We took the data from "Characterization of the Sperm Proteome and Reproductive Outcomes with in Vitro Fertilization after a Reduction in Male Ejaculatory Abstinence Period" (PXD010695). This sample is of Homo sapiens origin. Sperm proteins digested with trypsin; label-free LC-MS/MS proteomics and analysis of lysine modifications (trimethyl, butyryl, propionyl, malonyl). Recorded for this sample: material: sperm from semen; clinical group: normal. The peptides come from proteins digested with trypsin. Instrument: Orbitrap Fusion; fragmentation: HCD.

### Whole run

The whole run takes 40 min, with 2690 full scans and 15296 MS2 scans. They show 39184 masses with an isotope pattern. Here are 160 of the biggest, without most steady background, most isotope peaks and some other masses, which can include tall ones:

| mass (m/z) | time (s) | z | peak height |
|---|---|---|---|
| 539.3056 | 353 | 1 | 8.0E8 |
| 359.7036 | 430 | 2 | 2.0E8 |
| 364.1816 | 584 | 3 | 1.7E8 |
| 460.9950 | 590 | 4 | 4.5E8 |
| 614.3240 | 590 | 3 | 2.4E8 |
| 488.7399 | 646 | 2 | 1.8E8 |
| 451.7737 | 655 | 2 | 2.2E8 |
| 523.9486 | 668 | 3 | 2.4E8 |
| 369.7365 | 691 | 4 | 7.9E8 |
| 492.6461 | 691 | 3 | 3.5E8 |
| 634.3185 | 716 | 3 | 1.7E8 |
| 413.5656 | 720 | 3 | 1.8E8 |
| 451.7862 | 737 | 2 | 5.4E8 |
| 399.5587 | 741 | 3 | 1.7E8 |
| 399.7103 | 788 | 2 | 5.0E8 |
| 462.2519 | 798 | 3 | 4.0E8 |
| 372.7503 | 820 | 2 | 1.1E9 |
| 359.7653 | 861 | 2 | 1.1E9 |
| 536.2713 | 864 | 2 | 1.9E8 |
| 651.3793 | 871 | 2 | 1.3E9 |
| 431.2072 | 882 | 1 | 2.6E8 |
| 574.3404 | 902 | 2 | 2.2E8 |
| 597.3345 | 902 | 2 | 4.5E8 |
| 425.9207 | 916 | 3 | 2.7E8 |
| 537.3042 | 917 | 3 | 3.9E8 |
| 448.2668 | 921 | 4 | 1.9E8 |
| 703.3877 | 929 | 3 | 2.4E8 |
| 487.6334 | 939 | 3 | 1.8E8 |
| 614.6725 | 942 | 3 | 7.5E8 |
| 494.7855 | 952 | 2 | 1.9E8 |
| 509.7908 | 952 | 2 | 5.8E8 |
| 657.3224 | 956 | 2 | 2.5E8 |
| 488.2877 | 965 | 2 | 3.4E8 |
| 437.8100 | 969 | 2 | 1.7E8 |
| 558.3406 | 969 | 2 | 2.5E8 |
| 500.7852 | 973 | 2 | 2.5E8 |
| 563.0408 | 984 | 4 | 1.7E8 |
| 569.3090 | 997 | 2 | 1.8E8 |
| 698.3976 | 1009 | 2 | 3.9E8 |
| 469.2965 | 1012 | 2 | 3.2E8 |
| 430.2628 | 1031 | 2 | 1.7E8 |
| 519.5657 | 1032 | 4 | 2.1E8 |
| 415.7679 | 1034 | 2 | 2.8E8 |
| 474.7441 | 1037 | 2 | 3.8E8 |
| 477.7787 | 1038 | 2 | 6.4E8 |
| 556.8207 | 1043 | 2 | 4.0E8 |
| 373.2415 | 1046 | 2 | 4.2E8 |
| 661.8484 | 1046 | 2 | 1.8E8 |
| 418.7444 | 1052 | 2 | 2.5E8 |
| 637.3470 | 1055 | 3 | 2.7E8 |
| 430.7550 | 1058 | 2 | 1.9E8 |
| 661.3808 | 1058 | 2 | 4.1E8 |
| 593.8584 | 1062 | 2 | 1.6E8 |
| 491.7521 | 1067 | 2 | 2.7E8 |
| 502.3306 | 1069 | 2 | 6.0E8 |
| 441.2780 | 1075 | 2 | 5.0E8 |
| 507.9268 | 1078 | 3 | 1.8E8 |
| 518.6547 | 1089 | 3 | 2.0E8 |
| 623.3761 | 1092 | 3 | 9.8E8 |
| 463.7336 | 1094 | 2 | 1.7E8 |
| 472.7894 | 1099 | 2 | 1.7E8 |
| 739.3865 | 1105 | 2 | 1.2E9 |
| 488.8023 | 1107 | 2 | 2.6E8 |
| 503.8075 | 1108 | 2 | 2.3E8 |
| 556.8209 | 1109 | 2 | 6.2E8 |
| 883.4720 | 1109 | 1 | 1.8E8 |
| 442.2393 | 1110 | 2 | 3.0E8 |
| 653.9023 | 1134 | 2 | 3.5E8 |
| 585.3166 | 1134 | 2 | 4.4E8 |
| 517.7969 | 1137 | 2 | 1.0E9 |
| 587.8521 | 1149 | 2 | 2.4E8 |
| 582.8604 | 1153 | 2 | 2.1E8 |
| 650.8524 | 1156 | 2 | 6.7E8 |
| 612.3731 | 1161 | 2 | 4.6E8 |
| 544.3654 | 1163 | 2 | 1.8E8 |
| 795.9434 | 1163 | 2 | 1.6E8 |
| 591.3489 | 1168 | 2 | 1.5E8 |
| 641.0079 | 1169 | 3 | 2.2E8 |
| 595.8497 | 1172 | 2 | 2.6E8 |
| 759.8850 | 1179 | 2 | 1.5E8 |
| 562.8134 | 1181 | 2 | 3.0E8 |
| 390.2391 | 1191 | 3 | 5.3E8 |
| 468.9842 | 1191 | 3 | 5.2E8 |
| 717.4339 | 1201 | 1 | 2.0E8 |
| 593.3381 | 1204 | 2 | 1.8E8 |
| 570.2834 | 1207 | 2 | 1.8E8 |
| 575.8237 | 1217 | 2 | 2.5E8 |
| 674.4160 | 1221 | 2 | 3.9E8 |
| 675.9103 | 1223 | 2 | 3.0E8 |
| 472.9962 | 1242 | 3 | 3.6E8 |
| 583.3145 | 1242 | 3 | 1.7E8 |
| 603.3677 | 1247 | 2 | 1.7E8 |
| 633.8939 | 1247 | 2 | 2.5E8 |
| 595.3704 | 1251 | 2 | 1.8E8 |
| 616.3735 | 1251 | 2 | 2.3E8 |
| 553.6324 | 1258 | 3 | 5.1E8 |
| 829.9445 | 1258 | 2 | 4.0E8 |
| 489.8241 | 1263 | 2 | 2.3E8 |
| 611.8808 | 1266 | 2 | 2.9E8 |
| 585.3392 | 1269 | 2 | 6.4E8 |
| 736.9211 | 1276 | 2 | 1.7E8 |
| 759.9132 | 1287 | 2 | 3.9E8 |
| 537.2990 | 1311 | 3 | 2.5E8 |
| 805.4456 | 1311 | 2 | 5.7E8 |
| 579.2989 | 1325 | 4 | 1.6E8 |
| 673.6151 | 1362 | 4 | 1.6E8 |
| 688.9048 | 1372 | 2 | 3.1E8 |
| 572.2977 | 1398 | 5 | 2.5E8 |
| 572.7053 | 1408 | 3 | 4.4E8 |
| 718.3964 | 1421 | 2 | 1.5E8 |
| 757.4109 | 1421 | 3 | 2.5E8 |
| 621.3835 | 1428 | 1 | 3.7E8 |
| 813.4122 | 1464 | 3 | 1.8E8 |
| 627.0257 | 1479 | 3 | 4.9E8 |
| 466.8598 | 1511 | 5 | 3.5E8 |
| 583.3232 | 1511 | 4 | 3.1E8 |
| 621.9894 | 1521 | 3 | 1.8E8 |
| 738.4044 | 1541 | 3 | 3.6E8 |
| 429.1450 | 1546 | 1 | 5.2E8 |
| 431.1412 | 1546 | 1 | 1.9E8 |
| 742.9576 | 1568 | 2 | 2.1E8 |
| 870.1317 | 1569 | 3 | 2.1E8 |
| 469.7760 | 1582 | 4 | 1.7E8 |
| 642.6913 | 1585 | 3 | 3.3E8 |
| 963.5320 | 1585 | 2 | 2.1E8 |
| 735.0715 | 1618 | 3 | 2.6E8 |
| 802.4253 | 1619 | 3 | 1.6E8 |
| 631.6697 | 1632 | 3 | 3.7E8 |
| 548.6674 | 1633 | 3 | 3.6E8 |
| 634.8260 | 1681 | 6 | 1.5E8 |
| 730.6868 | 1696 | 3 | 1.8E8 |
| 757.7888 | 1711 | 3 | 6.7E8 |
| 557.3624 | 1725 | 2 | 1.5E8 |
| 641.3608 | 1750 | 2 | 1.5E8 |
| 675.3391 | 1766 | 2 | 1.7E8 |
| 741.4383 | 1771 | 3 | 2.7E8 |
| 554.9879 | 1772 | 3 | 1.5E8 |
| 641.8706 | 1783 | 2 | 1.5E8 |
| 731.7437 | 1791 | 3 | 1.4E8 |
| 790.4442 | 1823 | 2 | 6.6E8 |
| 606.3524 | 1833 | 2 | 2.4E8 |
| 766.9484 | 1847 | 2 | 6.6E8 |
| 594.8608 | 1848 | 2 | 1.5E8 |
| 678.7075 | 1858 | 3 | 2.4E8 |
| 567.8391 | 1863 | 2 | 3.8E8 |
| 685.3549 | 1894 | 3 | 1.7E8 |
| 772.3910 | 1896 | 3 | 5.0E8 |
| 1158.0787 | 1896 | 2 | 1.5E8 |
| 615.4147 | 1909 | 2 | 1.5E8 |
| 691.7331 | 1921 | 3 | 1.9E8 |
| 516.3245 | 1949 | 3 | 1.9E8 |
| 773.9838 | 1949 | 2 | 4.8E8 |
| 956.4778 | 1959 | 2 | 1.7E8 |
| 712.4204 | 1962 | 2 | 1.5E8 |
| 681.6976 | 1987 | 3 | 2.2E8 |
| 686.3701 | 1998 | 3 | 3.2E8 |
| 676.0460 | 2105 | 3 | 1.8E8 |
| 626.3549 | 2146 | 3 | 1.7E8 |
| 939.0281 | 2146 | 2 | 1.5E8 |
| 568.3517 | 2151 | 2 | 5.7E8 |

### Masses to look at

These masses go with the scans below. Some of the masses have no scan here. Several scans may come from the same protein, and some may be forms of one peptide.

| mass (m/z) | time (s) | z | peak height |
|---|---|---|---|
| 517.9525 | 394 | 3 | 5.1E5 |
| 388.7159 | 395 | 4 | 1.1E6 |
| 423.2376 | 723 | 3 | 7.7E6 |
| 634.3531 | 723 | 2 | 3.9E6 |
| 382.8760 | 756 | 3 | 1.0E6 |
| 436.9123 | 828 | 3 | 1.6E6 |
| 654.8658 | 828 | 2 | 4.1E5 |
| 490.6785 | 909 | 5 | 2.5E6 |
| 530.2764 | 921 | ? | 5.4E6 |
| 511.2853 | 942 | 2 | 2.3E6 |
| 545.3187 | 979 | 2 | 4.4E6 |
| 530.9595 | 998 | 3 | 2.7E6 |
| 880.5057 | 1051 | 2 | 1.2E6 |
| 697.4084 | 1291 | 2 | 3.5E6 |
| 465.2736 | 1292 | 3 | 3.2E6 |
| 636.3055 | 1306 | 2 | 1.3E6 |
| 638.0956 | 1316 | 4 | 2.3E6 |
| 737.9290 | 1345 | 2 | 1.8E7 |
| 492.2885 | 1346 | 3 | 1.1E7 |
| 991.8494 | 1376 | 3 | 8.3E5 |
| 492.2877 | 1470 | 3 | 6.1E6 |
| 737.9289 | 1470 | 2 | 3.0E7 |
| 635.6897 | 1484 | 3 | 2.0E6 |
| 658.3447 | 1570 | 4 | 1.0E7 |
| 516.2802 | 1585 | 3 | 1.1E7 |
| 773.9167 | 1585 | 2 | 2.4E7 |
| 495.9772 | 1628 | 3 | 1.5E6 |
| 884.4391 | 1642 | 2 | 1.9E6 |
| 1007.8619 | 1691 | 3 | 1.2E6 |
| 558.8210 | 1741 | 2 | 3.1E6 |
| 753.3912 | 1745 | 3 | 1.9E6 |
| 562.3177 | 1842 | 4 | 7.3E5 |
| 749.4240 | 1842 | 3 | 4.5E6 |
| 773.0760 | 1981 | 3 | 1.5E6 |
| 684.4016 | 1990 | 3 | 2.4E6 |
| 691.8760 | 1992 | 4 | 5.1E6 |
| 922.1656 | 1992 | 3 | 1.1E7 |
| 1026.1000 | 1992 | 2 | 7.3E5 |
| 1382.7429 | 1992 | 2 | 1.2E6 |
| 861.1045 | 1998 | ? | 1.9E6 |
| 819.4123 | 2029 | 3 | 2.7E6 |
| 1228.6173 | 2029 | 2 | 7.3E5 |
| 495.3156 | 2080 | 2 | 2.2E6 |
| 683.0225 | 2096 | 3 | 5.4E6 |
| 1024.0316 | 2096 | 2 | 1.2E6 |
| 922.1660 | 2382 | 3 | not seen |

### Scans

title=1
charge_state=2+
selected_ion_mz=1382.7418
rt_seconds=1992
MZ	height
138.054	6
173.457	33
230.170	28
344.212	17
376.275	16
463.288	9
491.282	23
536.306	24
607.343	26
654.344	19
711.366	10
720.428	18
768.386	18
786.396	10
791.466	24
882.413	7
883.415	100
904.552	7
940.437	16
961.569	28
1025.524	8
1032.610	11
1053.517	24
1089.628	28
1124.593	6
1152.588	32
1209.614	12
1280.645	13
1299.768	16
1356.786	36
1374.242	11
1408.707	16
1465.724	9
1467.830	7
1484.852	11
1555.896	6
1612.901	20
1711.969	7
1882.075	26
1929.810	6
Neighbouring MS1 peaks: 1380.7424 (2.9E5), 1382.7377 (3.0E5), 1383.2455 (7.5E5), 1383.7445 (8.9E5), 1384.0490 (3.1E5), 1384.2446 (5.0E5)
Annotation:
883.415,b(6)
1356.786,y(12)
1152.588,b(9)
230.170,tag ion
961.569,y(7)
1089.628,y(9)
1882.075,y(18)
607.343,y(3)
791.466,y(5)
536.306,y(2)
1053.517,b(8)
491.282,b(2)
1612.901,y(15)
654.344,b(3)
720.428,y(4)
768.386,b(5)
344.212,b(1)
1408.707,b(12)
376.275,y(1)
1299.768,y(11)
940.437,b(7)
1280.645,b(11)
1209.614,b(10)
1374.242,precursor-NH3 2+
1032.610,y(8)
1484.852,y(13)
711.366,b(4)
1465.724,b(13)
463.288,a(2)
1025.524,a(8)
1467.830,y(13)-NH3
904.552,y(6)
1711.969,y(16)
1124.593,a(9)
1555.896,y(14)
Assignment: [TMT6plex]-NFYGGN[Deamidated]GIVGAQGPLGAGIALAC[Carbamidomethyl]K[TMT6plex]
Confidence in the match: firm
From: Pyruvate dehydrogenase E1 component subunit alpha, testis-specific form, mitochondrial (PDHA2, P29803)

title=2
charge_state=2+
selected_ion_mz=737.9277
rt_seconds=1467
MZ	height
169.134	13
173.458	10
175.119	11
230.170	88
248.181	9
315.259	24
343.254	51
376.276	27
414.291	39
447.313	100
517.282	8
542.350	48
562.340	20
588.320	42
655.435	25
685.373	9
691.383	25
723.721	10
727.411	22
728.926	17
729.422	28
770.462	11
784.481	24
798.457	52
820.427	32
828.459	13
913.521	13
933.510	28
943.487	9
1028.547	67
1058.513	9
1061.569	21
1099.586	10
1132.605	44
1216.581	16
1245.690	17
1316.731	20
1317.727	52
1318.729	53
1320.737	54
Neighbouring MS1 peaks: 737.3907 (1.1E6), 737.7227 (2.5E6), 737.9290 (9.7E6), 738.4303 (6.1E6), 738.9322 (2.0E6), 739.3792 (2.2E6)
Annotation:
447.313,y(2)
230.170,tag ion
1028.547,b(7)
343.254,b(1)
542.350,b(3)
1132.605,y(8)
414.291,b(2)
820.427,y(5)
729.422,precursor-NH3 2+
933.510,y(6)
376.276,y(1)
691.383,y(4)
655.435,b(4)
784.481,b(5)
315.259,a(1)
1061.569,y(7)
562.340,y(3)
728.926,precursor-H2O 2+
913.521,b(6)
1099.586,b(8)
Assignment: [TMT6plex]-LAQLEEN[Deamidated]AK[TMT6plex]
Confidence in the match: firm
From: Calcium-binding tyrosine phosphorylation-regulated protein (CABYR, O75952)

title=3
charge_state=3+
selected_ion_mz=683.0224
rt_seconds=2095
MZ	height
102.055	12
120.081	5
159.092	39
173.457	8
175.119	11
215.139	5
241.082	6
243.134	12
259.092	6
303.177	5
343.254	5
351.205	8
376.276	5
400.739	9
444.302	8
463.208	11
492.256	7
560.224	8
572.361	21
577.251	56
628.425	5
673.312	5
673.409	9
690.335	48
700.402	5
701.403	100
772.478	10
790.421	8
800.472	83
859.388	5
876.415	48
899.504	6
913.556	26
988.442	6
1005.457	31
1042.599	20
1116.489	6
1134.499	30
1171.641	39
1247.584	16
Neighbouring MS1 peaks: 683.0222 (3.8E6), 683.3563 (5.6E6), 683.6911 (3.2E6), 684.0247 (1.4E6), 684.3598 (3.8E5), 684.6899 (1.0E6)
Annotation:
701.403,b(4)
800.472,b(5)
577.251,y(4)
690.335,y(5)
876.415,y(6)
1171.641,b(8)
159.092,W immonium
1005.457,y(7)
1134.499,y(8)
913.556,b(6)
572.361,b(3)
1042.599,b(7)
1247.584,y(9)
243.134,internal-LE
102.055,E immonium
463.208,y(3)
175.119,y(1)
772.478,a(5)
673.409,a(4)
444.302,b(2)
560.224,y(4)-NH3
259.092,internal-EE
1116.489,y(8)-H2O
241.082,internal-EE-H2O
303.177,y(2)
343.254,b(1)
859.388,y(6)-NH3
215.139,internal-LE-CO
673.312,y(5)-NH3
Assignment: [TMT6plex]-LTQEVLEEWLNC[Carbamidomethyl]QR
Confidence in the match: firm
From: Dynein axonemal heavy chain 1 (DNAH1, Q9P2D7)

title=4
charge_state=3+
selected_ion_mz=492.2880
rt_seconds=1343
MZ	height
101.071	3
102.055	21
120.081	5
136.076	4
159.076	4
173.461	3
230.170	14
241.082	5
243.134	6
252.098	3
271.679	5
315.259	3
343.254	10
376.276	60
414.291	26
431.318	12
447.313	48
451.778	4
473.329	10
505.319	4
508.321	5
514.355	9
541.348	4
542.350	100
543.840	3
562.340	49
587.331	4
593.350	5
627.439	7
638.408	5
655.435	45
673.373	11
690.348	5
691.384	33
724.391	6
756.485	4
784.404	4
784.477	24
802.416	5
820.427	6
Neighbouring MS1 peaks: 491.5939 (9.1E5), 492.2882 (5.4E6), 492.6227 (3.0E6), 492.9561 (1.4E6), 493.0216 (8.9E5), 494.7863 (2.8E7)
Same neutral mass as scan 2, at another charge, but 2 min earlier. Recurring here: that scan's b(3), b(4), b(5), y(1), y(2), y(3), y(4) and y(5).
Annotation:
542.350,b(3)
376.276,y(1)
562.340,y(3)
447.313,y(2)
655.435,b(4)
691.384,y(4)
414.291,b(2)
784.477,b(5)
102.055,E immonium
230.170,tag ion
673.373,y(4)-H2O
343.254,b(1)
514.355,a(3)
627.439,a(4)
820.427,y(5)
243.134,internal-LE
802.416,y(5)-H2O
638.408,b(4)-NH3
756.485,a(5)
315.259,a(1)
101.071,Q immonium
Assignment: [TMT6plex]-LAQLEEN[Deamidated]AK[TMT6plex]
Confidence in the match: firm
From: Calcium-binding tyrosine phosphorylation-regulated protein (CABYR, O75952)

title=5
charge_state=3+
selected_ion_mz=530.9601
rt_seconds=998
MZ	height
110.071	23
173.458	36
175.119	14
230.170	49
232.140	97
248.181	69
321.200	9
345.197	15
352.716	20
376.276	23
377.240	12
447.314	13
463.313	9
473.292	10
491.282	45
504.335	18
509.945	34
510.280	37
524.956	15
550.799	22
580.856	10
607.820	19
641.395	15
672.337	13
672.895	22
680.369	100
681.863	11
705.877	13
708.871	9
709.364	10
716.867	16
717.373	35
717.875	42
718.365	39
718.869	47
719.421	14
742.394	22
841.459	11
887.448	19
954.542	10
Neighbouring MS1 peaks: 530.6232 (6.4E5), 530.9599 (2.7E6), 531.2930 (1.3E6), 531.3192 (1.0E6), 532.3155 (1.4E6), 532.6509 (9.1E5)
Annotation:
680.369,b(8) 2+
232.140,y(2)
230.170,tag ion
491.282,b(2)
550.799,y(8) 2+
352.716,y(4) 2+
607.820,y(9) 2+
887.448,b(6)
524.956,precursor-H2O 3+
175.119,y(1)
377.240,b(1)
Assignment: [TMT6plex]-FNPPSDK[TMT6plex]DGR
Confidence in the match: firm
From: Testis-expressed protein 36 (TEX36, Q5VZQ5)

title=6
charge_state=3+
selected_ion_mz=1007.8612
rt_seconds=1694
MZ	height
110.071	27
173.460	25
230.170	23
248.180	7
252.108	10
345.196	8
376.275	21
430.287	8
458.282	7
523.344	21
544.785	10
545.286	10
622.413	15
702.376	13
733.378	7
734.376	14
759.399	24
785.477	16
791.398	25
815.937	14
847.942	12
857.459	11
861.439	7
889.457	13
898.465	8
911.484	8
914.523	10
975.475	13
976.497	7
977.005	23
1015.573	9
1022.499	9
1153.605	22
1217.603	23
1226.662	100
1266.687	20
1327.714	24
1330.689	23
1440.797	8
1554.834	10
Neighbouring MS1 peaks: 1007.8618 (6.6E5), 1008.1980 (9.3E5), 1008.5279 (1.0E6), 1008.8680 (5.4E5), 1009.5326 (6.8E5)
Annotation:
1226.662,y(8)
110.071,H immonium
791.398,b(11) 2+
1327.714,y(9)
230.170,tag ion
1330.689,b(9)
1217.603,b(8)
1153.605,b(8)-CH4SO
523.344,y(2)
376.275,y(1)
1266.687,b(9)-CH4SO
785.477,y(4)
622.413,y(3)
734.376,b(10) 2+
889.457,b(13)-H2O 2+
975.475,b(6)
847.942,b(12) 2+
914.523,y(5)
252.108,internal-HN
1554.834,y(11)
1015.573,y(6)
898.465,b(13) 2+
1440.797,y(10)
430.287,a(2)
911.484,b(6)-CH4SO
345.196,b(1)
861.439,b(5)
458.282,b(2)
733.378,b(4)
Assignment: [TMT6plex]-DIM[Oxidation]QQNLELHNLTPNTEYVFK[TMT6plex]
Confidence in the match: firm
From: Tripartite motif-containing protein 42 (TRIM42, Q8IWZ5)

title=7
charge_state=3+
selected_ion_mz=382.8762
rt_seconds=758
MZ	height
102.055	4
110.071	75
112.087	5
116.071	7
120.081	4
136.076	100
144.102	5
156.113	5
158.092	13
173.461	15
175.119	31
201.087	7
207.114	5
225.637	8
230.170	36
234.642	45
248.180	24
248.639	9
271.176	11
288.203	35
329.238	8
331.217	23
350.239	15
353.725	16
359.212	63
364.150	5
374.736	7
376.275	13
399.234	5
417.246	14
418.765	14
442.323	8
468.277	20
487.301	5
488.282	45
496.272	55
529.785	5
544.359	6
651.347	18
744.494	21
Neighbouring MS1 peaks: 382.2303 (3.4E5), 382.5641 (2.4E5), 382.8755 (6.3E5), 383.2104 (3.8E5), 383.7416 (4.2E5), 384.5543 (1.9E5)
Annotation:
136.076,Y immonium
110.071,H immonium
359.212,b(1)
496.272,b(2)
488.282,y(4)
230.170,tag ion
288.203,y(2)
175.119,y(1)
331.217,a(1)
468.277,a(2)
651.347,y(5)
417.246,y(3)
158.092,y(1)-NH3
271.176,y(2)-NH3
248.639,b(2) 2+
201.087,internal-AE
399.234,y(3)-H2O
112.087,R-NH3 immonium
364.150,internal-YAE
102.055,E immonium
Assignment: [TMT6plex]-EHYAELR
Confidence in the match: firm
From: Nucleoside diphosphate kinase 3 (NME3, Q13232)

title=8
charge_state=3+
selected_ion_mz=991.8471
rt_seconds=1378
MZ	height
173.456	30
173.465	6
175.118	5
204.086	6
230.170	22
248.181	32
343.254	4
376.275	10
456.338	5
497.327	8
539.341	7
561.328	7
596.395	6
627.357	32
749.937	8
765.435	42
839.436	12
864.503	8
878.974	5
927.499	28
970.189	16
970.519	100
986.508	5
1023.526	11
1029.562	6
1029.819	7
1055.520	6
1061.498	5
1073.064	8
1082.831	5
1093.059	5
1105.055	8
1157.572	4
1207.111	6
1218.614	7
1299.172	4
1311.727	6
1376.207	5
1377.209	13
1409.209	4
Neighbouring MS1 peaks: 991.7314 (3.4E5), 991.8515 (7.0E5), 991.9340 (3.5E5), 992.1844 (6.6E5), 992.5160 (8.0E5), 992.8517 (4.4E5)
Annotation:
970.519,precursor-CH4SO 3+
765.435,y(4)
927.499,b(7)-CH4SO
230.170,tag ion
376.275,y(1)
1105.055,b(15) 2+
497.327,b(3)-CH4SO
864.503,y(5)
749.937,y(8) 2+
539.341,y(2)
561.328,b(3)
1055.520,b(14) 2+
596.395,b(4)-CH4SO
1207.111,y(16) 2+
878.974,y(10) 2+
1093.059,y(14) 2+
1299.172,y(18) 2+
1157.572,y(15) 2+
Assignment: [TMT6plex]-M[Oxidation]AIVESDPEEENYK[TMT6plex]VPEYK[TMT6plex]
Confidence in the match: firm
From: Intermembrane lipid transfer protein VPS13A (VPS13A, Q96RL7)

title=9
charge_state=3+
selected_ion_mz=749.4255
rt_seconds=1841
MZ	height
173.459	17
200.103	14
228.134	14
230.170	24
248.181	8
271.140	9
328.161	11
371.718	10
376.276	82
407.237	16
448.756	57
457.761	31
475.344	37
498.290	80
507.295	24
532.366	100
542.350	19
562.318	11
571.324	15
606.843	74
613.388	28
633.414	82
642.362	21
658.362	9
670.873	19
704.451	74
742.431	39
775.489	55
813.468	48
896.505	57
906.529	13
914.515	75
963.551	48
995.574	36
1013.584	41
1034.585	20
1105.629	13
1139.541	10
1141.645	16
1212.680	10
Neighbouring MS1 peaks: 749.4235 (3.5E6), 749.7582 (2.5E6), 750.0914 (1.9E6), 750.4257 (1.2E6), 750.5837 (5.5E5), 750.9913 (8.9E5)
Annotation:
532.366,y(3)
376.276,y(1)
633.414,y(4)
914.515,b(7)
704.451,y(5)
896.505,b(7)-H2O
775.489,y(6)
813.468,b(6)
963.551,y(8)
1013.584,b(8)
742.431,b(5)
475.344,y(2)
995.574,b(8)-H2O
613.388,b(4)
230.170,tag ion
1034.585,y(9)
542.350,b(3)
1141.645,b(9)
228.134,internal-VQ
200.103,internal-QA
906.529,y(7)
1105.629,y(10)
328.161,internal-QAAG
1212.680,b(10)
271.140,internal-QAA
658.362,y(12)-NH3 2+
Assignment: [TMT6plex]-QALAEATVQAAGMAATGVK[TMT6plex]
Confidence in the match: firm
From: Intermembrane lipid transfer protein VPS13A (VPS13A, Q96RL7)

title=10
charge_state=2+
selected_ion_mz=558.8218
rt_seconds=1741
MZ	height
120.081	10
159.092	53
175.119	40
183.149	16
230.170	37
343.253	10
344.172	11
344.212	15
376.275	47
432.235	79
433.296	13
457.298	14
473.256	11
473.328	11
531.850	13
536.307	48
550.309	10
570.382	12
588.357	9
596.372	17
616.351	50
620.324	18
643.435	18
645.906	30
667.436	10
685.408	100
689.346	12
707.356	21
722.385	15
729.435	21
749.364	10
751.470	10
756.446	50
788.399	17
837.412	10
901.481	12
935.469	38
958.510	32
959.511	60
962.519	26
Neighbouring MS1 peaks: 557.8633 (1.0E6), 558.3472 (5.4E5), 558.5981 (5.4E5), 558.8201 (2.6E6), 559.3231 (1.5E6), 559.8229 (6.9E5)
Annotation:
685.408,b(4)
432.235,y(3)
159.092,W immonium
756.446,b(5)
175.119,y(1)
230.170,tag ion
344.212,b(1)
457.298,b(2)
570.382,b(3)
344.172,y(2)-NH3
550.309,precursor-NH3 2+
Assignment: [TMT6plex]-NLLDAWR
Confidence in the match: firm
From: GATOR2 complex protein MIOS (MIOS, Q9NXC5) (or a close relative)

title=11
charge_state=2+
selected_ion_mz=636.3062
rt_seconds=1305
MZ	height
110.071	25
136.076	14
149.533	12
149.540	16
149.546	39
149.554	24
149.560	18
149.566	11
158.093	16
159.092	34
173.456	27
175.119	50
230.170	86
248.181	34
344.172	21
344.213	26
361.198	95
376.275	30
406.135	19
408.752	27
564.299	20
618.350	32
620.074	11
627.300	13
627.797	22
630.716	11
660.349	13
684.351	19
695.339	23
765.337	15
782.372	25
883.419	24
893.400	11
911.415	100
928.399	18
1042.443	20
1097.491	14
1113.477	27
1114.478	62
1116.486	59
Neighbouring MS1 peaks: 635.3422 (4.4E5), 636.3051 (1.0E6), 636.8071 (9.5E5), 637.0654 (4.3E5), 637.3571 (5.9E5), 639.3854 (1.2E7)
Annotation:
911.415,b(6)
361.198,y(2)
230.170,tag ion
175.119,y(1)
159.092,W immonium
344.213,b(1)
782.372,b(5)
883.419,a(6)
695.339,b(4)
627.797,precursor-NH3 2+
344.172,y(2)-NH3
564.299,b(3)
928.399,y(7)
158.093,y(1)-NH3
765.337,y(6)
1097.491,b(7)
136.076,Y immonium
627.300,precursor-H2O 2+
893.400,b(6)-H2O
Assignment: [TMT6plex]-NYGMSEWR
Confidence in the match: firm
From: Dynein axonemal heavy chain 1 (DNAH1, Q9P2D7)

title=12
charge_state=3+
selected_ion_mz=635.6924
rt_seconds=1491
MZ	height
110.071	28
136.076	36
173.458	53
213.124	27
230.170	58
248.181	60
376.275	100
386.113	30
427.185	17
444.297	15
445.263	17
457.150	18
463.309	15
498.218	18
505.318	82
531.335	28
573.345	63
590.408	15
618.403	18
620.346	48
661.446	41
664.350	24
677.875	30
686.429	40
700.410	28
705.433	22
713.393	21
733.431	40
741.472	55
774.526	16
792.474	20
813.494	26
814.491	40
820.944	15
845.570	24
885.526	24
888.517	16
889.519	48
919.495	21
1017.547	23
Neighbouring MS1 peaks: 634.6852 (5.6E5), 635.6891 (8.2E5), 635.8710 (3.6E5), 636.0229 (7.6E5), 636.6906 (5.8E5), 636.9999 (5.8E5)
Annotation:
376.275,y(1)
505.318,y(2)
573.345,b(3)
230.170,tag ion
620.346,y(3)
686.429,b(4)
733.431,y(4)
814.491,b(5)
885.526,b(6)
919.495,y(6)
444.297,b(2)
Assignment: [TMT6plex]-TIEIQATN[Deamidated]ALDEK[TMT6plex]
Confidence in the match: good
From: Leucine zipper transcription factor-like protein 1 (LZTFL1, Q9NQ48)

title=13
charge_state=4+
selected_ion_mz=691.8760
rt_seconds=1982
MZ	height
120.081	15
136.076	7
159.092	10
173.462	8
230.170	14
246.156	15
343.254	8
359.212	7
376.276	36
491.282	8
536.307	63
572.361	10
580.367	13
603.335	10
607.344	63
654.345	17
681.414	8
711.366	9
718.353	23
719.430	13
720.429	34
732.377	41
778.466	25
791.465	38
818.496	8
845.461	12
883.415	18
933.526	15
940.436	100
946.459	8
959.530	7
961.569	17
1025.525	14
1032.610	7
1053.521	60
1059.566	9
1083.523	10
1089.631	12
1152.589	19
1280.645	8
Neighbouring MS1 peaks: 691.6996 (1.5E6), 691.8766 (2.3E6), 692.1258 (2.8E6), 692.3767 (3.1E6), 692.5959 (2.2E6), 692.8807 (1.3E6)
The same neutral mass as scan 1, at another charge and at about the same time. Shared peaks include scan 1's y(1), y(2), y(3), y(4), y(5), y(7), y(8) and y(9).
Annotation:
940.436,b(7)
536.307,y(2)
607.344,y(3)
1053.521,b(8)
791.465,y(5)
376.276,y(1)
720.429,y(4)
1152.589,b(9)
883.415,b(6)
961.569,y(7)
654.345,b(3)
120.081,F immonium
230.170,tag ion
1025.525,a(8)
1089.631,y(9)
711.366,b(4)
1280.645,b(11)
491.282,b(2)
136.076,Y immonium
1032.610,y(8)
Assignment: [TMT6plex]-NFYGGN[Deamidated]GIVGAQGPLGAGIALAC[Carbamidomethyl]K[TMT6plex]
Confidence in the match: firm
From: Pyruvate dehydrogenase E1 component subunit alpha, testis-specific form, mitochondrial (PDHA2, P29803)

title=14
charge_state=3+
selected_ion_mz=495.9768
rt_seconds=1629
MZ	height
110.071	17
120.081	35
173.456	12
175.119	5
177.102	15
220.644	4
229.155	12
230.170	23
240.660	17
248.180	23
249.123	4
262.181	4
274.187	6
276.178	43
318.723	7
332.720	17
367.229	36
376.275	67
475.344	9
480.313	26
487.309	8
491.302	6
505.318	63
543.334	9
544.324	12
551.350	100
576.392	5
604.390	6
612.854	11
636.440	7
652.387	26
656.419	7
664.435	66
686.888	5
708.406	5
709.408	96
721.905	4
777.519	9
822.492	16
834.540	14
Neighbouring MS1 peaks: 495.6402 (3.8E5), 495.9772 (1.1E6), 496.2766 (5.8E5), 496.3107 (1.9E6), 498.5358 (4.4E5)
Annotation:
551.350,b(3)
709.408,y(4)
376.275,y(1)
664.435,b(4)
505.318,y(2)
276.178,b(3) 2+
367.229,b(1)
120.081,F immonium
480.313,b(2)
652.387,y(3)
230.170,tag ion
332.720,b(4) 2+
240.660,b(2) 2+
110.071,H immonium
822.492,y(5)
834.540,b(6)
777.519,b(5)
487.309,y(2)-H2O
636.440,a(4)
491.302,b(7) 2+
Assignment: [TMT6plex]-HIALLGFEK[TMT6plex]
Confidence in the match: firm
From: Putative neutrophil cytosol factor 1B (NCF1B, A6NI72) (or a close relative)

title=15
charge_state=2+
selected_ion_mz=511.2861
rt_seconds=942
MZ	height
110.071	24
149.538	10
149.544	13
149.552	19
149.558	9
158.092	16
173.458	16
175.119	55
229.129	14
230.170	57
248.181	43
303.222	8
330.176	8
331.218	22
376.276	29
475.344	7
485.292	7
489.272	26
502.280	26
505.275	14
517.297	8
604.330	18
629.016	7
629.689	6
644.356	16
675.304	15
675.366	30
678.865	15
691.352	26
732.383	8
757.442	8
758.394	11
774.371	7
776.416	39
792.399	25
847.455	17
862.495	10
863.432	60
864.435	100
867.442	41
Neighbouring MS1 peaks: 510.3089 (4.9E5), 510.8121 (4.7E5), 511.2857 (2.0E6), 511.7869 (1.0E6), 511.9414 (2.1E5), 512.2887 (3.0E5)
Annotation:
230.170,tag ion
175.119,y(1)
776.416,b(5)
675.366,b(4)
691.352,y(6)
502.280,precursor-H2O 2+
331.218,b(1)
604.330,b(3)
847.455,b(6)
158.092,y(1)-NH3
505.275,y(5)
229.129,y(2)-NH3
303.222,a(1)
330.176,y(3)-NH3
517.297,b(2)
Assignment: [TMT6plex]-TWSATAR
Confidence in the match: firm
From: Cell cycle control protein 50B (TMEM30B, Q3MIR4)

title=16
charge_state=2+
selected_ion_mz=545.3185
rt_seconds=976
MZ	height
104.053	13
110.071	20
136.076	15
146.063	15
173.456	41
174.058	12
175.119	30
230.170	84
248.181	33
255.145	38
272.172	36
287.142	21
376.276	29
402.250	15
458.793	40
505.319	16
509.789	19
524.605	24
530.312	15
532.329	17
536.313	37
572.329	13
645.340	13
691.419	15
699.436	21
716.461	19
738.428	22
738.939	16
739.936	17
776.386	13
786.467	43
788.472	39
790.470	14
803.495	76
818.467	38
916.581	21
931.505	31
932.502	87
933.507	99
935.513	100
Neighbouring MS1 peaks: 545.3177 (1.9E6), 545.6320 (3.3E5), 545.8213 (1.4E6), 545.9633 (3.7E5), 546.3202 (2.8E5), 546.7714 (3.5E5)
Annotation:
230.170,tag ion
803.495,y(5)
786.467,y(5)-NH3
458.793,y(6) 2+
818.467,b(5)
255.145,y(2)-NH3
536.313,precursor-H2O 2+
272.172,y(2)
175.119,y(1)
287.142,b(2)
916.581,y(6)
699.436,y(4)-NH3
716.461,y(4)
532.329,internal-SSK[TMT6plex]
146.063,a(1)
402.250,y(5) 2+
790.470,a(5)
104.053,M immonium
174.058,b(1)
Assignment: [Acetyl]-MISSK[TMT6plex]PR
Confidence in the match: firm
From: Calcium-binding tyrosine phosphorylation-regulated protein (CABYR, O75952)

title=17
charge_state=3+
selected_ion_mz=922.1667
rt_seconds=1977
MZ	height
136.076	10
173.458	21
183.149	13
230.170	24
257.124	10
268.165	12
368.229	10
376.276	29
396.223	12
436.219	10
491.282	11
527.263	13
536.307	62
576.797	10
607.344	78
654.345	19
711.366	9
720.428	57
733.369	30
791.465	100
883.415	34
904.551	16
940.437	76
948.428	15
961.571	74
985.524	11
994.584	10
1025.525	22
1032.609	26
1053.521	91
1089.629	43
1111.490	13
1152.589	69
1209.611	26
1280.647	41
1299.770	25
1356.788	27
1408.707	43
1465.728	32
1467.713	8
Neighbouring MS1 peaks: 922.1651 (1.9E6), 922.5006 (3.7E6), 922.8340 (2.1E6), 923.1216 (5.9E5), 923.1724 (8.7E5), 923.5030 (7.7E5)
The same neutral mass as scan 13, at another charge and at about the same time. Recurring here: scan 13's y(1), y(2), y(3), y(4), y(5), y(7), y(8) and y(9).
Annotation:
791.465,y(5)
1053.521,b(8)
607.344,y(3)
940.437,b(7)
961.571,y(7)
1152.589,b(9)
536.307,y(2)
720.428,y(4)
1408.707,b(12)
1089.629,y(9)
1280.647,b(11)
883.415,b(6)
1465.728,b(13)
376.276,y(1)
1356.788,y(12)
1032.609,y(8)
1209.611,b(10)
1299.770,y(11)
230.170,tag ion
1025.525,a(8)
654.345,b(3)
904.551,y(6)
396.223,internal-QGPL
268.165,internal-GPL
491.282,b(2)
136.076,Y immonium
257.124,internal-GAQ
711.366,b(4)
Assignment: [TMT6plex]-NFYGGN[Deamidated]GIVGAQGPLGAGIALAC[Carbamidomethyl]K[TMT6plex]
Confidence in the match: firm
From: Pyruvate dehydrogenase E1 component subunit alpha, testis-specific form, mitochondrial (PDHA2, P29803)

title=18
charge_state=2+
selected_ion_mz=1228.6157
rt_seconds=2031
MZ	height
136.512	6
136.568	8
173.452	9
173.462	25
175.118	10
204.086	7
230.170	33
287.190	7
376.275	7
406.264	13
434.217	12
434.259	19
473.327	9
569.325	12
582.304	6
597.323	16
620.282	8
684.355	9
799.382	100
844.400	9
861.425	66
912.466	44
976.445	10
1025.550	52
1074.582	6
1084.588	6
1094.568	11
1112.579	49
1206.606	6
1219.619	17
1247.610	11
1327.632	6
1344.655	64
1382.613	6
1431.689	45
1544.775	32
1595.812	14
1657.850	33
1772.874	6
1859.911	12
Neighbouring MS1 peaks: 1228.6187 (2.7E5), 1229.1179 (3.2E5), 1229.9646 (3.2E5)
Annotation:
799.382,b(5)
861.425,y(7)
1344.655,y(12)
1025.550,b(7)
1112.579,b(8)
1431.689,y(13)
912.466,b(6)
1657.850,y(15)
230.170,tag ion
1544.775,y(14)
434.259,b(2)
1219.619,precursor-H2O 2+
597.323,b(3)
1595.812,b(13)
406.264,a(2)
434.217,y(3)
569.325,a(3)
1859.911,y(17)
1094.568,b(8)-H2O
1247.610,y(11)
976.445,y(8)
175.118,y(1)
684.355,b(4)
844.400,y(7)-NH3
620.282,y(5)
287.190,b(1)
1327.632,y(12)-NH3
1084.588,a(8)
1772.874,y(16)
Assignment: [TMT6plex]-GFYSDILSPGTLDQLGEVC[Carbamidomethyl]R
Confidence in the match: firm
From: Dynein axonemal heavy chain 1 (DNAH1, Q9P2D7)

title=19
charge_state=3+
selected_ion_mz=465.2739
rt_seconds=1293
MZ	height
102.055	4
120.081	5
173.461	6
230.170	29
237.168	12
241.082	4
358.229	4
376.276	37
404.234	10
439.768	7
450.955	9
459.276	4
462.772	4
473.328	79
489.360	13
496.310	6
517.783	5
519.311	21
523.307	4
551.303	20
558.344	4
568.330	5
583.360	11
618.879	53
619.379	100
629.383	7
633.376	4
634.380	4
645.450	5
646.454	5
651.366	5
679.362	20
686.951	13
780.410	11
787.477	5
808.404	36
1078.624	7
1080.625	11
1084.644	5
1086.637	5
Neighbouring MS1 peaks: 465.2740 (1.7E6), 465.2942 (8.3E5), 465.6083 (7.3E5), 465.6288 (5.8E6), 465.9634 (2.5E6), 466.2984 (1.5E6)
Annotation:
473.328,y(2)
376.276,y(1)
808.404,b(5)
230.170,tag ion
551.303,b(3)
679.362,b(4)
237.168,y(2) 2+
780.410,a(5)
404.234,b(2)
120.081,F immonium
651.366,a(4)
102.055,E immonium
358.229,y(4) 2+
459.276,precursor-H2O 3+
523.307,a(3)
Assignment: [TMT6plex]-SSFQEIPK[TMT6plex]
Confidence in the match: firm
From: EF-hand calcium-binding domain-containing protein 14 (EFCAB14, O75071)

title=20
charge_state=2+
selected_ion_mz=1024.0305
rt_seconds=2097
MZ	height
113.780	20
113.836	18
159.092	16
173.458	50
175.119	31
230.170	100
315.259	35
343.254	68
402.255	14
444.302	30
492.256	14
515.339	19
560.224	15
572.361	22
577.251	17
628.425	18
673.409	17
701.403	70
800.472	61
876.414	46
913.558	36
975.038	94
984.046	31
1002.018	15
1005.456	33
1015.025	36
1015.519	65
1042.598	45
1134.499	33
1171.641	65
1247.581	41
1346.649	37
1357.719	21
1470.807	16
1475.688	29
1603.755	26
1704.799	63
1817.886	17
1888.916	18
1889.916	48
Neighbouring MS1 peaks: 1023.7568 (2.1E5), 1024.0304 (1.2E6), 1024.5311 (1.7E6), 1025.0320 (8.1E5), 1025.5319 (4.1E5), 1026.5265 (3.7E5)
Same neutral mass as scan 3, at another charge and at about the same time. The peaks in common include that scan's b(7), b(8), y(1), y(4), y(6), y(7), y(8) and y(9).
Annotation:
230.170,tag ion
701.403,b(4)
343.254,b(1)
1015.519,precursor-NH3 2+
1171.641,b(8)
1704.799,y(13)
800.472,b(5)
876.414,y(6)
1042.598,b(7)
1247.581,y(9)
1346.649,y(10)
1015.025,precursor-H2O 2+
913.558,b(6)
315.259,a(1)
1005.456,y(7)
1134.499,y(8)
175.119,y(1)
444.302,b(2)
1475.688,y(11)
1603.755,y(12)
572.361,b(3)
1357.719,b(9)
673.409,a(4)
577.251,y(4)
1470.807,b(10)
159.092,W immonium
560.224,y(4)-NH3
Assignment: [TMT6plex]-LTQEVLEEWLNC[Carbamidomethyl]QR
Confidence in the match: firm
From: Dynein axonemal heavy chain 1 (DNAH1, Q9P2D7)

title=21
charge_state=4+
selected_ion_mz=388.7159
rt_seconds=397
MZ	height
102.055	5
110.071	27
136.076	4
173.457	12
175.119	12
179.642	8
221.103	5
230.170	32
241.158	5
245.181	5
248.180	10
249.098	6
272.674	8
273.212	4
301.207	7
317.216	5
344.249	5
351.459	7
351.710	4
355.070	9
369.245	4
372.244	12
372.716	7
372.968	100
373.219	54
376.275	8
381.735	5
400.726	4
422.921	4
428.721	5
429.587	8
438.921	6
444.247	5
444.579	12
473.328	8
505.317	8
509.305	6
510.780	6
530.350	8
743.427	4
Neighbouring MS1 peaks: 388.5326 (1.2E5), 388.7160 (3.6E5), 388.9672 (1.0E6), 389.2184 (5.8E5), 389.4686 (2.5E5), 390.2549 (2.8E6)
Annotation:
230.170,tag ion
110.071,H immonium
372.244,b(2)
505.317,y(2)
301.207,b(1)
509.305,b(3)
344.249,a(2)
102.055,E immonium
136.076,Y immonium
743.427,y(4)
273.212,a(1)
Assignment: [TMT6plex]-AAHYHTHK[TMT6plex]E
Confidence in the match: firm
From: Protein S100-A12 (S100A12, P80511)

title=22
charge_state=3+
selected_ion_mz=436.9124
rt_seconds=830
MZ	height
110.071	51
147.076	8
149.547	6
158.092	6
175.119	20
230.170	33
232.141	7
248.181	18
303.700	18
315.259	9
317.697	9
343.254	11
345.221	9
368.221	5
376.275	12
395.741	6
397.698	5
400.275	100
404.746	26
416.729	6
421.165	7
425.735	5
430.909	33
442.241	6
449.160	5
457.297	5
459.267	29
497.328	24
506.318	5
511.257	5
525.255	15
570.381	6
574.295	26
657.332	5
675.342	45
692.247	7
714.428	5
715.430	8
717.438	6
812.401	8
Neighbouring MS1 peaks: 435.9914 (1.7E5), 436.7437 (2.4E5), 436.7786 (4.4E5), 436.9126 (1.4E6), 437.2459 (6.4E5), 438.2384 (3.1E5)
Annotation:
400.275,b(2)
110.071,H immonium
675.342,y(6)
430.909,precursor-H2O 3+
230.170,tag ion
459.267,y(4)
574.295,y(5)
497.328,b(3)
175.119,y(1)
343.254,b(1)
317.697,b(4) 2+
345.221,y(3)
315.259,a(1)
812.401,y(7)
232.141,y(2)
416.729,b(6)-H2O 2+
158.092,y(1)-NH3
442.241,y(4)-NH3
425.735,b(6) 2+
657.332,y(6)-H2O
397.698,y(7)-H2O 2+
368.221,b(5) 2+
Assignment: [TMT6plex]-LGPHTDNIGR
Confidence in the match: firm
From: E3 ubiquitin-protein ligase TRIM65 (TRIM65, Q6PJ69)

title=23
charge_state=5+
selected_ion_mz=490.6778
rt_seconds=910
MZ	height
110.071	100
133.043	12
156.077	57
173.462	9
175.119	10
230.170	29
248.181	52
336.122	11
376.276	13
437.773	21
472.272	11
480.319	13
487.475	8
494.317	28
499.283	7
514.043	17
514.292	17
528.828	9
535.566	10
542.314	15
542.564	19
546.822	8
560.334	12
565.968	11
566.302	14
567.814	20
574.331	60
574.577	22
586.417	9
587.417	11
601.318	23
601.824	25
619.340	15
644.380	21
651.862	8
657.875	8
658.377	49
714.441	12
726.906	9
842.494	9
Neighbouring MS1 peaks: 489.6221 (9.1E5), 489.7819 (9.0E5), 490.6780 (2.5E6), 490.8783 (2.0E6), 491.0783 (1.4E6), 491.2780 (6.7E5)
Annotation: no ion series assigned
Assignment: unknown

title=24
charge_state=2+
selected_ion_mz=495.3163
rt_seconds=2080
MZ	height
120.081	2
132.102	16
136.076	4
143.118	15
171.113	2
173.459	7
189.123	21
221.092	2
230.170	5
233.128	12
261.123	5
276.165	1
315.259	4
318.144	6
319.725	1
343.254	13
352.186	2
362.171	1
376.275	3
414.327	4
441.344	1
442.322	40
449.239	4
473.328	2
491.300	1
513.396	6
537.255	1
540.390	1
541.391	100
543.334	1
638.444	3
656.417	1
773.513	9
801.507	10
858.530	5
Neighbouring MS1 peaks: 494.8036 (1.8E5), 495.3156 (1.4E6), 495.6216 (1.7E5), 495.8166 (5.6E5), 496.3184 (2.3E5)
Annotation:
541.391,b(3)
442.322,b(2)
189.123,y(2)
132.102,y(1)
343.254,b(1)
233.128,internal-PY-CO
801.507,b(5)
773.513,a(5)
513.396,a(3)
318.144,internal-PYG
261.123,internal-PY
230.170,tag ion
858.530,b(6)
449.239,y(4)
315.259,a(1)
136.076,Y immonium
414.327,a(2)
638.444,b(4)
352.186,y(3)
171.113,y(2)-H2O
221.092,internal-YG
Assignment: [TMT6plex]-LVVPYGL
Confidence in the match: firm
From: Calcium-binding tyrosine phosphorylation-regulated protein (CABYR, O75952)

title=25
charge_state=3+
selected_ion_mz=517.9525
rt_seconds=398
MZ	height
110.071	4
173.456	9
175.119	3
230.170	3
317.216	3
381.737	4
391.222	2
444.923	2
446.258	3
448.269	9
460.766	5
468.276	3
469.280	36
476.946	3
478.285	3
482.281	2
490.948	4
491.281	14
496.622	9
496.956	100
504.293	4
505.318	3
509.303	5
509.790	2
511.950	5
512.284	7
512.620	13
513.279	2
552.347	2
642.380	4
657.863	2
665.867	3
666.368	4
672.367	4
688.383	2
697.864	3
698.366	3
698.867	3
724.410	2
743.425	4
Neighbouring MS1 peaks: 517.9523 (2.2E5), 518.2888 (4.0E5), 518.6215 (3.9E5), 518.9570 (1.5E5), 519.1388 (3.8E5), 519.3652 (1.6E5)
Same neutral mass as scan 21, at another charge and at about the same time. The peaks in common include that scan's b(3), y(2) and y(4).
Annotation:
512.284,precursor-H2O 3+ isotope
511.950,precursor-H2O 3+
509.303,b(3)
672.367,b(4)
642.380,y(3)
110.071,H immonium
743.425,y(4)
230.170,tag ion
505.318,y(2)
Assignment: [TMT6plex]-AAHYHTHK[TMT6plex]E
Confidence in the match: good
From: Protein S100-A12 (S100A12, P80511)

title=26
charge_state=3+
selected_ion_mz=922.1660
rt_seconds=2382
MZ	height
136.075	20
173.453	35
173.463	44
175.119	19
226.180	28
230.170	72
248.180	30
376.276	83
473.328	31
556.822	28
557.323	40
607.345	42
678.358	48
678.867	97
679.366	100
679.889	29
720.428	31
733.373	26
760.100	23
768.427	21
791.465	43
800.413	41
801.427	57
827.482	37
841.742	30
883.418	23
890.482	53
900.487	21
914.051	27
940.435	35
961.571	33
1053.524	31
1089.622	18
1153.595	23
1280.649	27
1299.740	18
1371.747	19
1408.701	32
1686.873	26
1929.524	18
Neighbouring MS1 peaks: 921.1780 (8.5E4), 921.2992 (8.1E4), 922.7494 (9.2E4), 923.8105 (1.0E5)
Same neutral mass as scan 13, at another charge, but 7 min later. Shared peaks include that scan's b(8), b(11), y(1), y(3), y(4), y(5), y(7) and y(9).
Annotation:
376.276,y(1)
230.170,tag ion
791.465,y(5)
607.345,y(3)
940.435,b(7)
961.571,y(7)
1408.701,b(12)
720.428,y(4)
1053.524,b(8)
1280.649,b(11)
883.418,b(6)
136.075,Y immonium
1089.622,y(9)
Assignment: [TMT6plex]-NFYGGN[Deamidated]GIVGAQGPLGAGIALAC[Carbamidomethyl]K[TMT6plex]
Confidence in the match: fair
Other candidates: [TMT6plex]-N[Deamidated]FYGGNGIVGAQGPLGAGIALAC[Carbamidomethyl]K[TMT6plex] (speculative)
From: Pyruvate dehydrogenase E1 component subunit alpha, testis-specific form, mitochondrial (PDHA2, P29803)

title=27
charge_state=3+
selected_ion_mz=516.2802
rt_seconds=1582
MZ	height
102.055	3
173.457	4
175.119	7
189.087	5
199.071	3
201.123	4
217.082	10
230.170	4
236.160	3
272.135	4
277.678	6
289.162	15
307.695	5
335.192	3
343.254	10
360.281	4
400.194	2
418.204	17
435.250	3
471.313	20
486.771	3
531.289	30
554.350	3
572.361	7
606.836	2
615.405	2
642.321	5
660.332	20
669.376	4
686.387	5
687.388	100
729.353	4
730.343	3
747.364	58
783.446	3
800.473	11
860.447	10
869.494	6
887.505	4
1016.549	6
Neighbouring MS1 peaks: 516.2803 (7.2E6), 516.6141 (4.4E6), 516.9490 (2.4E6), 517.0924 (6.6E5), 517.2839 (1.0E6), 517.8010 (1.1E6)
Annotation:
687.388,b(4)
747.364,y(6)
531.289,y(4)
471.313,b(2)
660.332,y(5)
418.204,y(3)
289.162,y(2)
800.473,b(5)
343.254,b(1)
217.082,internal-TD
860.447,y(7)
175.119,y(1)
572.361,b(3)
869.494,b(6)-H2O
1016.549,b(7)
189.087,internal-TD-CO
642.321,y(5)-H2O
272.135,y(2)-NH3
887.505,b(6)
729.353,y(6)-H2O
230.170,tag ion
201.123,internal-IS
669.376,b(4)-H2O
554.350,b(3)-H2O
199.071,internal-TD-H2O
102.055,E immonium
783.446,b(5)-NH3
730.343,y(6)-NH3
400.194,y(3)-H2O
Assignment: [TMT6plex]-LQTDISELENR
Confidence in the match: firm
From: Leucine zipper transcription factor-like protein 1 (LZTFL1, Q9NQ48)

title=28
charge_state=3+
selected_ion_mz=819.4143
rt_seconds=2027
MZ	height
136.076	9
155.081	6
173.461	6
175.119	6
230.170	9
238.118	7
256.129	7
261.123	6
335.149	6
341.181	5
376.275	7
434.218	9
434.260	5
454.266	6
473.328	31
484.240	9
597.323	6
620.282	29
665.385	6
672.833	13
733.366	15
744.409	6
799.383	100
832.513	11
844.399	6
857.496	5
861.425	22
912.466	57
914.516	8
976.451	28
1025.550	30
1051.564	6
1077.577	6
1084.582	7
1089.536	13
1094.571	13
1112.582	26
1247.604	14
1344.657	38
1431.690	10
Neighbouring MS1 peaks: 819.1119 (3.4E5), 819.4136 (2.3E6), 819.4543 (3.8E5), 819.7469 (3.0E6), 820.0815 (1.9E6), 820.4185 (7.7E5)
The same neutral mass as scan 18, at another charge and at about the same time. Shared peaks include scan 18's y(1), y(3), y(5), y(7), y(8), y(11), y(12) and y(13).
Annotation:
799.383,b(5)
912.466,b(6)
1344.657,y(12)
1025.550,b(7)
620.282,y(5)
976.451,y(8)
1112.582,b(8)
861.425,y(7)
733.366,y(6)
1247.604,y(11)
1094.571,b(8)-H2O
672.833,y(12) 2+
1089.536,y(9)
1431.690,y(13)
484.240,internal-PGTLD
434.218,y(3)
136.076,Y immonium
230.170,tag ion
256.129,internal-PGT
1084.582,a(8)
238.118,internal-PGT-H2O
844.399,y(7)-NH3
597.323,b(3)
155.081,internal-PG
335.149,y(2)
175.119,y(1)
434.260,b(2)
Assignment: [TMT6plex]-GFYSDILSPGTLDQLGEVC[Carbamidomethyl]R
Confidence in the match: firm
From: Dynein axonemal heavy chain 1 (DNAH1, Q9P2D7)

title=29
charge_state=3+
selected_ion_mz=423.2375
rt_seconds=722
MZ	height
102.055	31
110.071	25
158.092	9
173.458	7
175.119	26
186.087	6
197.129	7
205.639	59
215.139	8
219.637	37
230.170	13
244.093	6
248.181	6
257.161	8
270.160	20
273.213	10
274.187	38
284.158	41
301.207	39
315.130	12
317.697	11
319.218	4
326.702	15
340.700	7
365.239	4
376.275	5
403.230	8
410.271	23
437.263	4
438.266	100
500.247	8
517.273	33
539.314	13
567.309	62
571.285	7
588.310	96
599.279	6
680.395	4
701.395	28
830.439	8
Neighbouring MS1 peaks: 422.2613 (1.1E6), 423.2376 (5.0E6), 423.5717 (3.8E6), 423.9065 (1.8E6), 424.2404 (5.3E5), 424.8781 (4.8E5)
Annotation:
438.266,b(2)
588.310,y(5)
567.309,b(3)
284.158,b(3) 2+
301.207,b(1)
274.187,y(2)
219.637,b(2) 2+
517.273,y(4)
102.055,E immonium
701.395,y(6)
175.119,y(1)
110.071,H immonium
410.271,a(2)
539.314,a(3)
230.170,tag ion
315.130,internal-ANE
273.213,a(1)
158.092,y(1)-NH3
830.439,y(7)
257.161,y(2)-NH3
403.230,y(3)
500.247,y(4)-NH3
340.700,b(4) 2+
571.285,y(5)-NH3
244.093,internal-NE
186.087,internal-AN
680.395,b(4)
Assignment: [TMT6plex]-AHEIANEVR
Confidence in the match: firm
From: Dynein axonemal heavy chain 1 (DNAH1, Q9P2D7)

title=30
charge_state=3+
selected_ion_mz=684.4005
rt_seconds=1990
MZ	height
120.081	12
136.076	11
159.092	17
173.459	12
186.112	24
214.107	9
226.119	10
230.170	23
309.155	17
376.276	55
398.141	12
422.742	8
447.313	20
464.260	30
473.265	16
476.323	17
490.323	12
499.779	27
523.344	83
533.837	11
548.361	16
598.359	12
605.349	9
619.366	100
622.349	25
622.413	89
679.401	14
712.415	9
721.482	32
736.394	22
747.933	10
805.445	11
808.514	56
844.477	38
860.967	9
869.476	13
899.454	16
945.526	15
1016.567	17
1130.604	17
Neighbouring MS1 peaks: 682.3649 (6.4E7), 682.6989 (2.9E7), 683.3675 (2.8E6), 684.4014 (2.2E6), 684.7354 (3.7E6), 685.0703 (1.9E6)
Annotation:
619.366,b(3)
622.413,y(3)
523.344,y(2)
808.514,y(5)
376.276,y(1)
844.477,b(5)
721.482,y(4)
230.170,tag ion
1130.604,b(8)
1016.567,b(7)
945.526,b(6)
490.323,b(2)
120.081,F immonium
226.119,internal-PQ
Assignment: [TMT6plex]-FIEPQTANLSVVFK[TMT6plex]
Confidence in the match: firm
From: Dynein axonemal heavy chain 1 (DNAH1, Q9P2D7)

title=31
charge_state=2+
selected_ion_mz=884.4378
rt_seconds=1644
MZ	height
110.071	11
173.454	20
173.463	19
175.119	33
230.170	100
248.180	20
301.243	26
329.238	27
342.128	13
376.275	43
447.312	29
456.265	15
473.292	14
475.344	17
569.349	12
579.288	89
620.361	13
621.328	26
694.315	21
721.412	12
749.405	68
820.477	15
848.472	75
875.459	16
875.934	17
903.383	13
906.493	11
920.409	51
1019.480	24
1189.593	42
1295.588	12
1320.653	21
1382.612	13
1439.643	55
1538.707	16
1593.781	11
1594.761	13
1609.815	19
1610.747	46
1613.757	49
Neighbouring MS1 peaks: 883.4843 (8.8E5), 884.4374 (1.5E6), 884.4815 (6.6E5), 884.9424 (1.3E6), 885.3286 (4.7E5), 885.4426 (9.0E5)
Annotation:
230.170,tag ion
579.288,y(4)
848.472,b(6)
749.405,b(5)
1439.643,y(12)
920.409,y(7)
1189.593,b(9)
175.119,y(1)
329.238,b(1)
301.243,a(1)
1019.480,y(8)
694.315,y(5)
875.934,precursor-NH3 2+
820.477,a(6)
473.292,b(3)
1382.612,y(11)
342.128,internal-PED
903.383,y(7)-NH3
620.361,b(4)
721.412,a(5)
1295.588,y(10)
Assignment: [TMT6plex]-VGSFEVPEDFQER
Confidence in the match: firm
From: Dynein axonemal heavy chain 1 (DNAH1, Q9P2D7)

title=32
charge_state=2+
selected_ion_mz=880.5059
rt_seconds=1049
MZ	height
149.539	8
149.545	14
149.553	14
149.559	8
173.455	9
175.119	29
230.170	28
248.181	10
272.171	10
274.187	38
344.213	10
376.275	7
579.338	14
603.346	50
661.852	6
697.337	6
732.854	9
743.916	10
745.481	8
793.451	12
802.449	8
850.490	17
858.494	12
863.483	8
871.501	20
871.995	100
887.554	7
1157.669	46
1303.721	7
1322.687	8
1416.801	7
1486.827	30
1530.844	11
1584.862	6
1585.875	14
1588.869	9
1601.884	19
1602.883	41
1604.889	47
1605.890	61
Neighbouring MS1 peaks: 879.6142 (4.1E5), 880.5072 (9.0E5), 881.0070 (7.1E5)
Annotation:
871.995,precursor-NH3 2+
603.346,y(5)
1157.669,b(6)
274.187,y(2)
1486.827,b(9)
175.119,y(1)
230.170,tag ion
871.501,precursor-H2O 2+
579.338,b(6) 2+
793.451,b(10) 2+
344.213,b(1)
743.916,b(9) 2+
1303.721,y(9)
1416.801,y(10)
Assignment: [TMT6plex]-NLNK[TMT6plex]NDVTEVR
Confidence in the match: firm
From: Dynein axonemal heavy chain 1 (DNAH1, Q9P2D7)

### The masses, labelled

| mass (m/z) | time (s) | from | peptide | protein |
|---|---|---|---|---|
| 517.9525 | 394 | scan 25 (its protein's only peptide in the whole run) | [TMT6plex]-AAHYHTHK[TMT6plex]E | S100A12 (rests on one peptide) |
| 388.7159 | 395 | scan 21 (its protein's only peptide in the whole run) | [TMT6plex]-AAHYHTHK[TMT6plex]E | S100A12 (rests on one peptide) |
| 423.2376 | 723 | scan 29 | [TMT6plex]-AHEIANEVR | DNAH1 |
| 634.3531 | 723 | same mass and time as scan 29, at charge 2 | [TMT6plex]-AHEIANEVR | DNAH1 |
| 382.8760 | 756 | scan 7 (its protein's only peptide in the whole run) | [TMT6plex]-EHYAELR | NME3 (rests on one peptide) |
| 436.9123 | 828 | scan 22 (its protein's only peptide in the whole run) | [TMT6plex]-LGPHTDNIGR | TRIM65 (rests on one peptide) |
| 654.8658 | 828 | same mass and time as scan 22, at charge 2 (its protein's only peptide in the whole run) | [TMT6plex]-LGPHTDNIGR | TRIM65 (rests on one peptide) |
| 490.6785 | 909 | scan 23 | unknown | - |
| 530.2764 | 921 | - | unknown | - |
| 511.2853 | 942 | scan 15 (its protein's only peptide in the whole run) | [TMT6plex]-TWSATAR | TMEM30B (rests on one peptide) |
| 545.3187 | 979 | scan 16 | [Acetyl]-MISSK[TMT6plex]PR | CABYR |
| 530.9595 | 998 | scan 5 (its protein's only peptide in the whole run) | [TMT6plex]-FNPPSDK[TMT6plex]DGR | TEX36 (rests on one peptide) |
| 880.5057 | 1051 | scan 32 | [TMT6plex]-NLNK[TMT6plex]NDVTEVR | DNAH1 |
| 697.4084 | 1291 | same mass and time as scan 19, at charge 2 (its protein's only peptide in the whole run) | [TMT6plex]-SSFQEIPK[TMT6plex] | EFCAB14 (rests on one peptide) |
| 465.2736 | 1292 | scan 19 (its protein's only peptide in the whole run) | [TMT6plex]-SSFQEIPK[TMT6plex] | EFCAB14 (rests on one peptide) |
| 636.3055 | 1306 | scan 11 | [TMT6plex]-NYGMSEWR | DNAH1 |
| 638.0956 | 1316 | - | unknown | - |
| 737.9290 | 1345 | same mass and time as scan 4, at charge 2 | [TMT6plex]-LAQLEEN[Deamidated]AK[TMT6plex] | CABYR |
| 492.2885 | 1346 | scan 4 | [TMT6plex]-LAQLEEN[Deamidated]AK[TMT6plex] | CABYR |
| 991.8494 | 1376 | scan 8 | [TMT6plex]-M[Oxidation]AIVESDPEEENYK[TMT6plex]VPEYK[TMT6plex] | VPS13A |
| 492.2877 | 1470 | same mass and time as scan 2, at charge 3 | [TMT6plex]-LAQLEEN[Deamidated]AK[TMT6plex] | CABYR |
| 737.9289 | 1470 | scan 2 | [TMT6plex]-LAQLEEN[Deamidated]AK[TMT6plex] | CABYR |
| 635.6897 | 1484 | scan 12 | [TMT6plex]-TIEIQATN[Deamidated]ALDEK[TMT6plex] | LZTFL1 |
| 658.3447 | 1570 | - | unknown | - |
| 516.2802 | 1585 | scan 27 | [TMT6plex]-LQTDISELENR | LZTFL1 |
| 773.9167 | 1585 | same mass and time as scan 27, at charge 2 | [TMT6plex]-LQTDISELENR | LZTFL1 |
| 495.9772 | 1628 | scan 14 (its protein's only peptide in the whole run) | [TMT6plex]-HIALLGFEK[TMT6plex] | NCF1B (or a close relative) (rests on one peptide) |
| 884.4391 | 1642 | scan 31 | [TMT6plex]-VGSFEVPEDFQER | DNAH1 |
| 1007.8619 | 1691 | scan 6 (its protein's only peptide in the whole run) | [TMT6plex]-DIM[Oxidation]QQNLELHNLTPNTEYVFK[TMT6plex] | TRIM42 (rests on one peptide) |
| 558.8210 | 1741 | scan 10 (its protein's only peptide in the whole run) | [TMT6plex]-NLLDAWR | MIOS (or a close relative) (rests on one peptide) |
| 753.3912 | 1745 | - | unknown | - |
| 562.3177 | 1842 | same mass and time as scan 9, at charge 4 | [TMT6plex]-QALAEATVQAAGMAATGVK[TMT6plex] | VPS13A |
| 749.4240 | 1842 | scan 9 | [TMT6plex]-QALAEATVQAAGMAATGVK[TMT6plex] | VPS13A |
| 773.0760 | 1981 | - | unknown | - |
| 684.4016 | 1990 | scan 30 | [TMT6plex]-FIEPQTANLSVVFK[TMT6plex] | DNAH1 |
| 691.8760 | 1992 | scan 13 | [TMT6plex]-NFYGGN[Deamidated]GIVGAQGPLGAGIALAC[Carbamidomethyl]K[TMT6plex] | PDHA2 |
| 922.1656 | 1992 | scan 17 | [TMT6plex]-NFYGGN[Deamidated]GIVGAQGPLGAGIALAC[Carbamidomethyl]K[TMT6plex] | PDHA2 |
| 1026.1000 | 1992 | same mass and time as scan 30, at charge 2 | [TMT6plex]-FIEPQTANLSVVFK[TMT6plex] | DNAH1 |
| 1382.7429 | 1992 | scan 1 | [TMT6plex]-NFYGGN[Deamidated]GIVGAQGPLGAGIALAC[Carbamidomethyl]K[TMT6plex] | PDHA2 |
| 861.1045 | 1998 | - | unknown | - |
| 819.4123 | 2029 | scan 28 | [TMT6plex]-GFYSDILSPGTLDQLGEVC[Carbamidomethyl]R | DNAH1 |
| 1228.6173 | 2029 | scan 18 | [TMT6plex]-GFYSDILSPGTLDQLGEVC[Carbamidomethyl]R | DNAH1 |
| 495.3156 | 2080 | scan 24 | [TMT6plex]-LVVPYGL | CABYR |
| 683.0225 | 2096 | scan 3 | [TMT6plex]-LTQEVLEEWLNC[Carbamidomethyl]QR | DNAH1 |
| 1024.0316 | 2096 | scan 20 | [TMT6plex]-LTQEVLEEWLNC[Carbamidomethyl]QR | DNAH1 |
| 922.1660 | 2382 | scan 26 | [TMT6plex]-NFYGGN[Deamidated]GIVGAQGPLGAGIALAC[Carbamidomethyl]K[TMT6plex] (site uncertain) | PDHA2 |

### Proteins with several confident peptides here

- Scans 2, 4, 16 and 24: 3 peptides of Calcium-binding tyrosine phosphorylation-regulated protein (CABYR, O75952). These scans cover residues 1-14 and 365-373 of its 493 residues.
- Scans 3, 11, 18, 20, 28, 29, 30, 31 and 32: 7 peptides of Dynein axonemal heavy chain 1 (DNAH1, Q9P2D7). These scans cover residues 96-115, 136-148, 972-980, 1229-1242, 2615-2622, 2929-2939 and 3652-3665 of its 4265 residues.
- Scans 8 and 9: 2 peptides of Intermembrane lipid transfer protein VPS13A (VPS13A, Q96RL7). These scans cover residues 1180-1198 and 1812-1830 of its 3174 residues.
- Scans 12 and 27: 2 peptides of Leucine zipper transcription factor-like protein 1 (LZTFL1, Q9NQ48). These scans cover residues 98-108 and 170-182 of its 299 residues.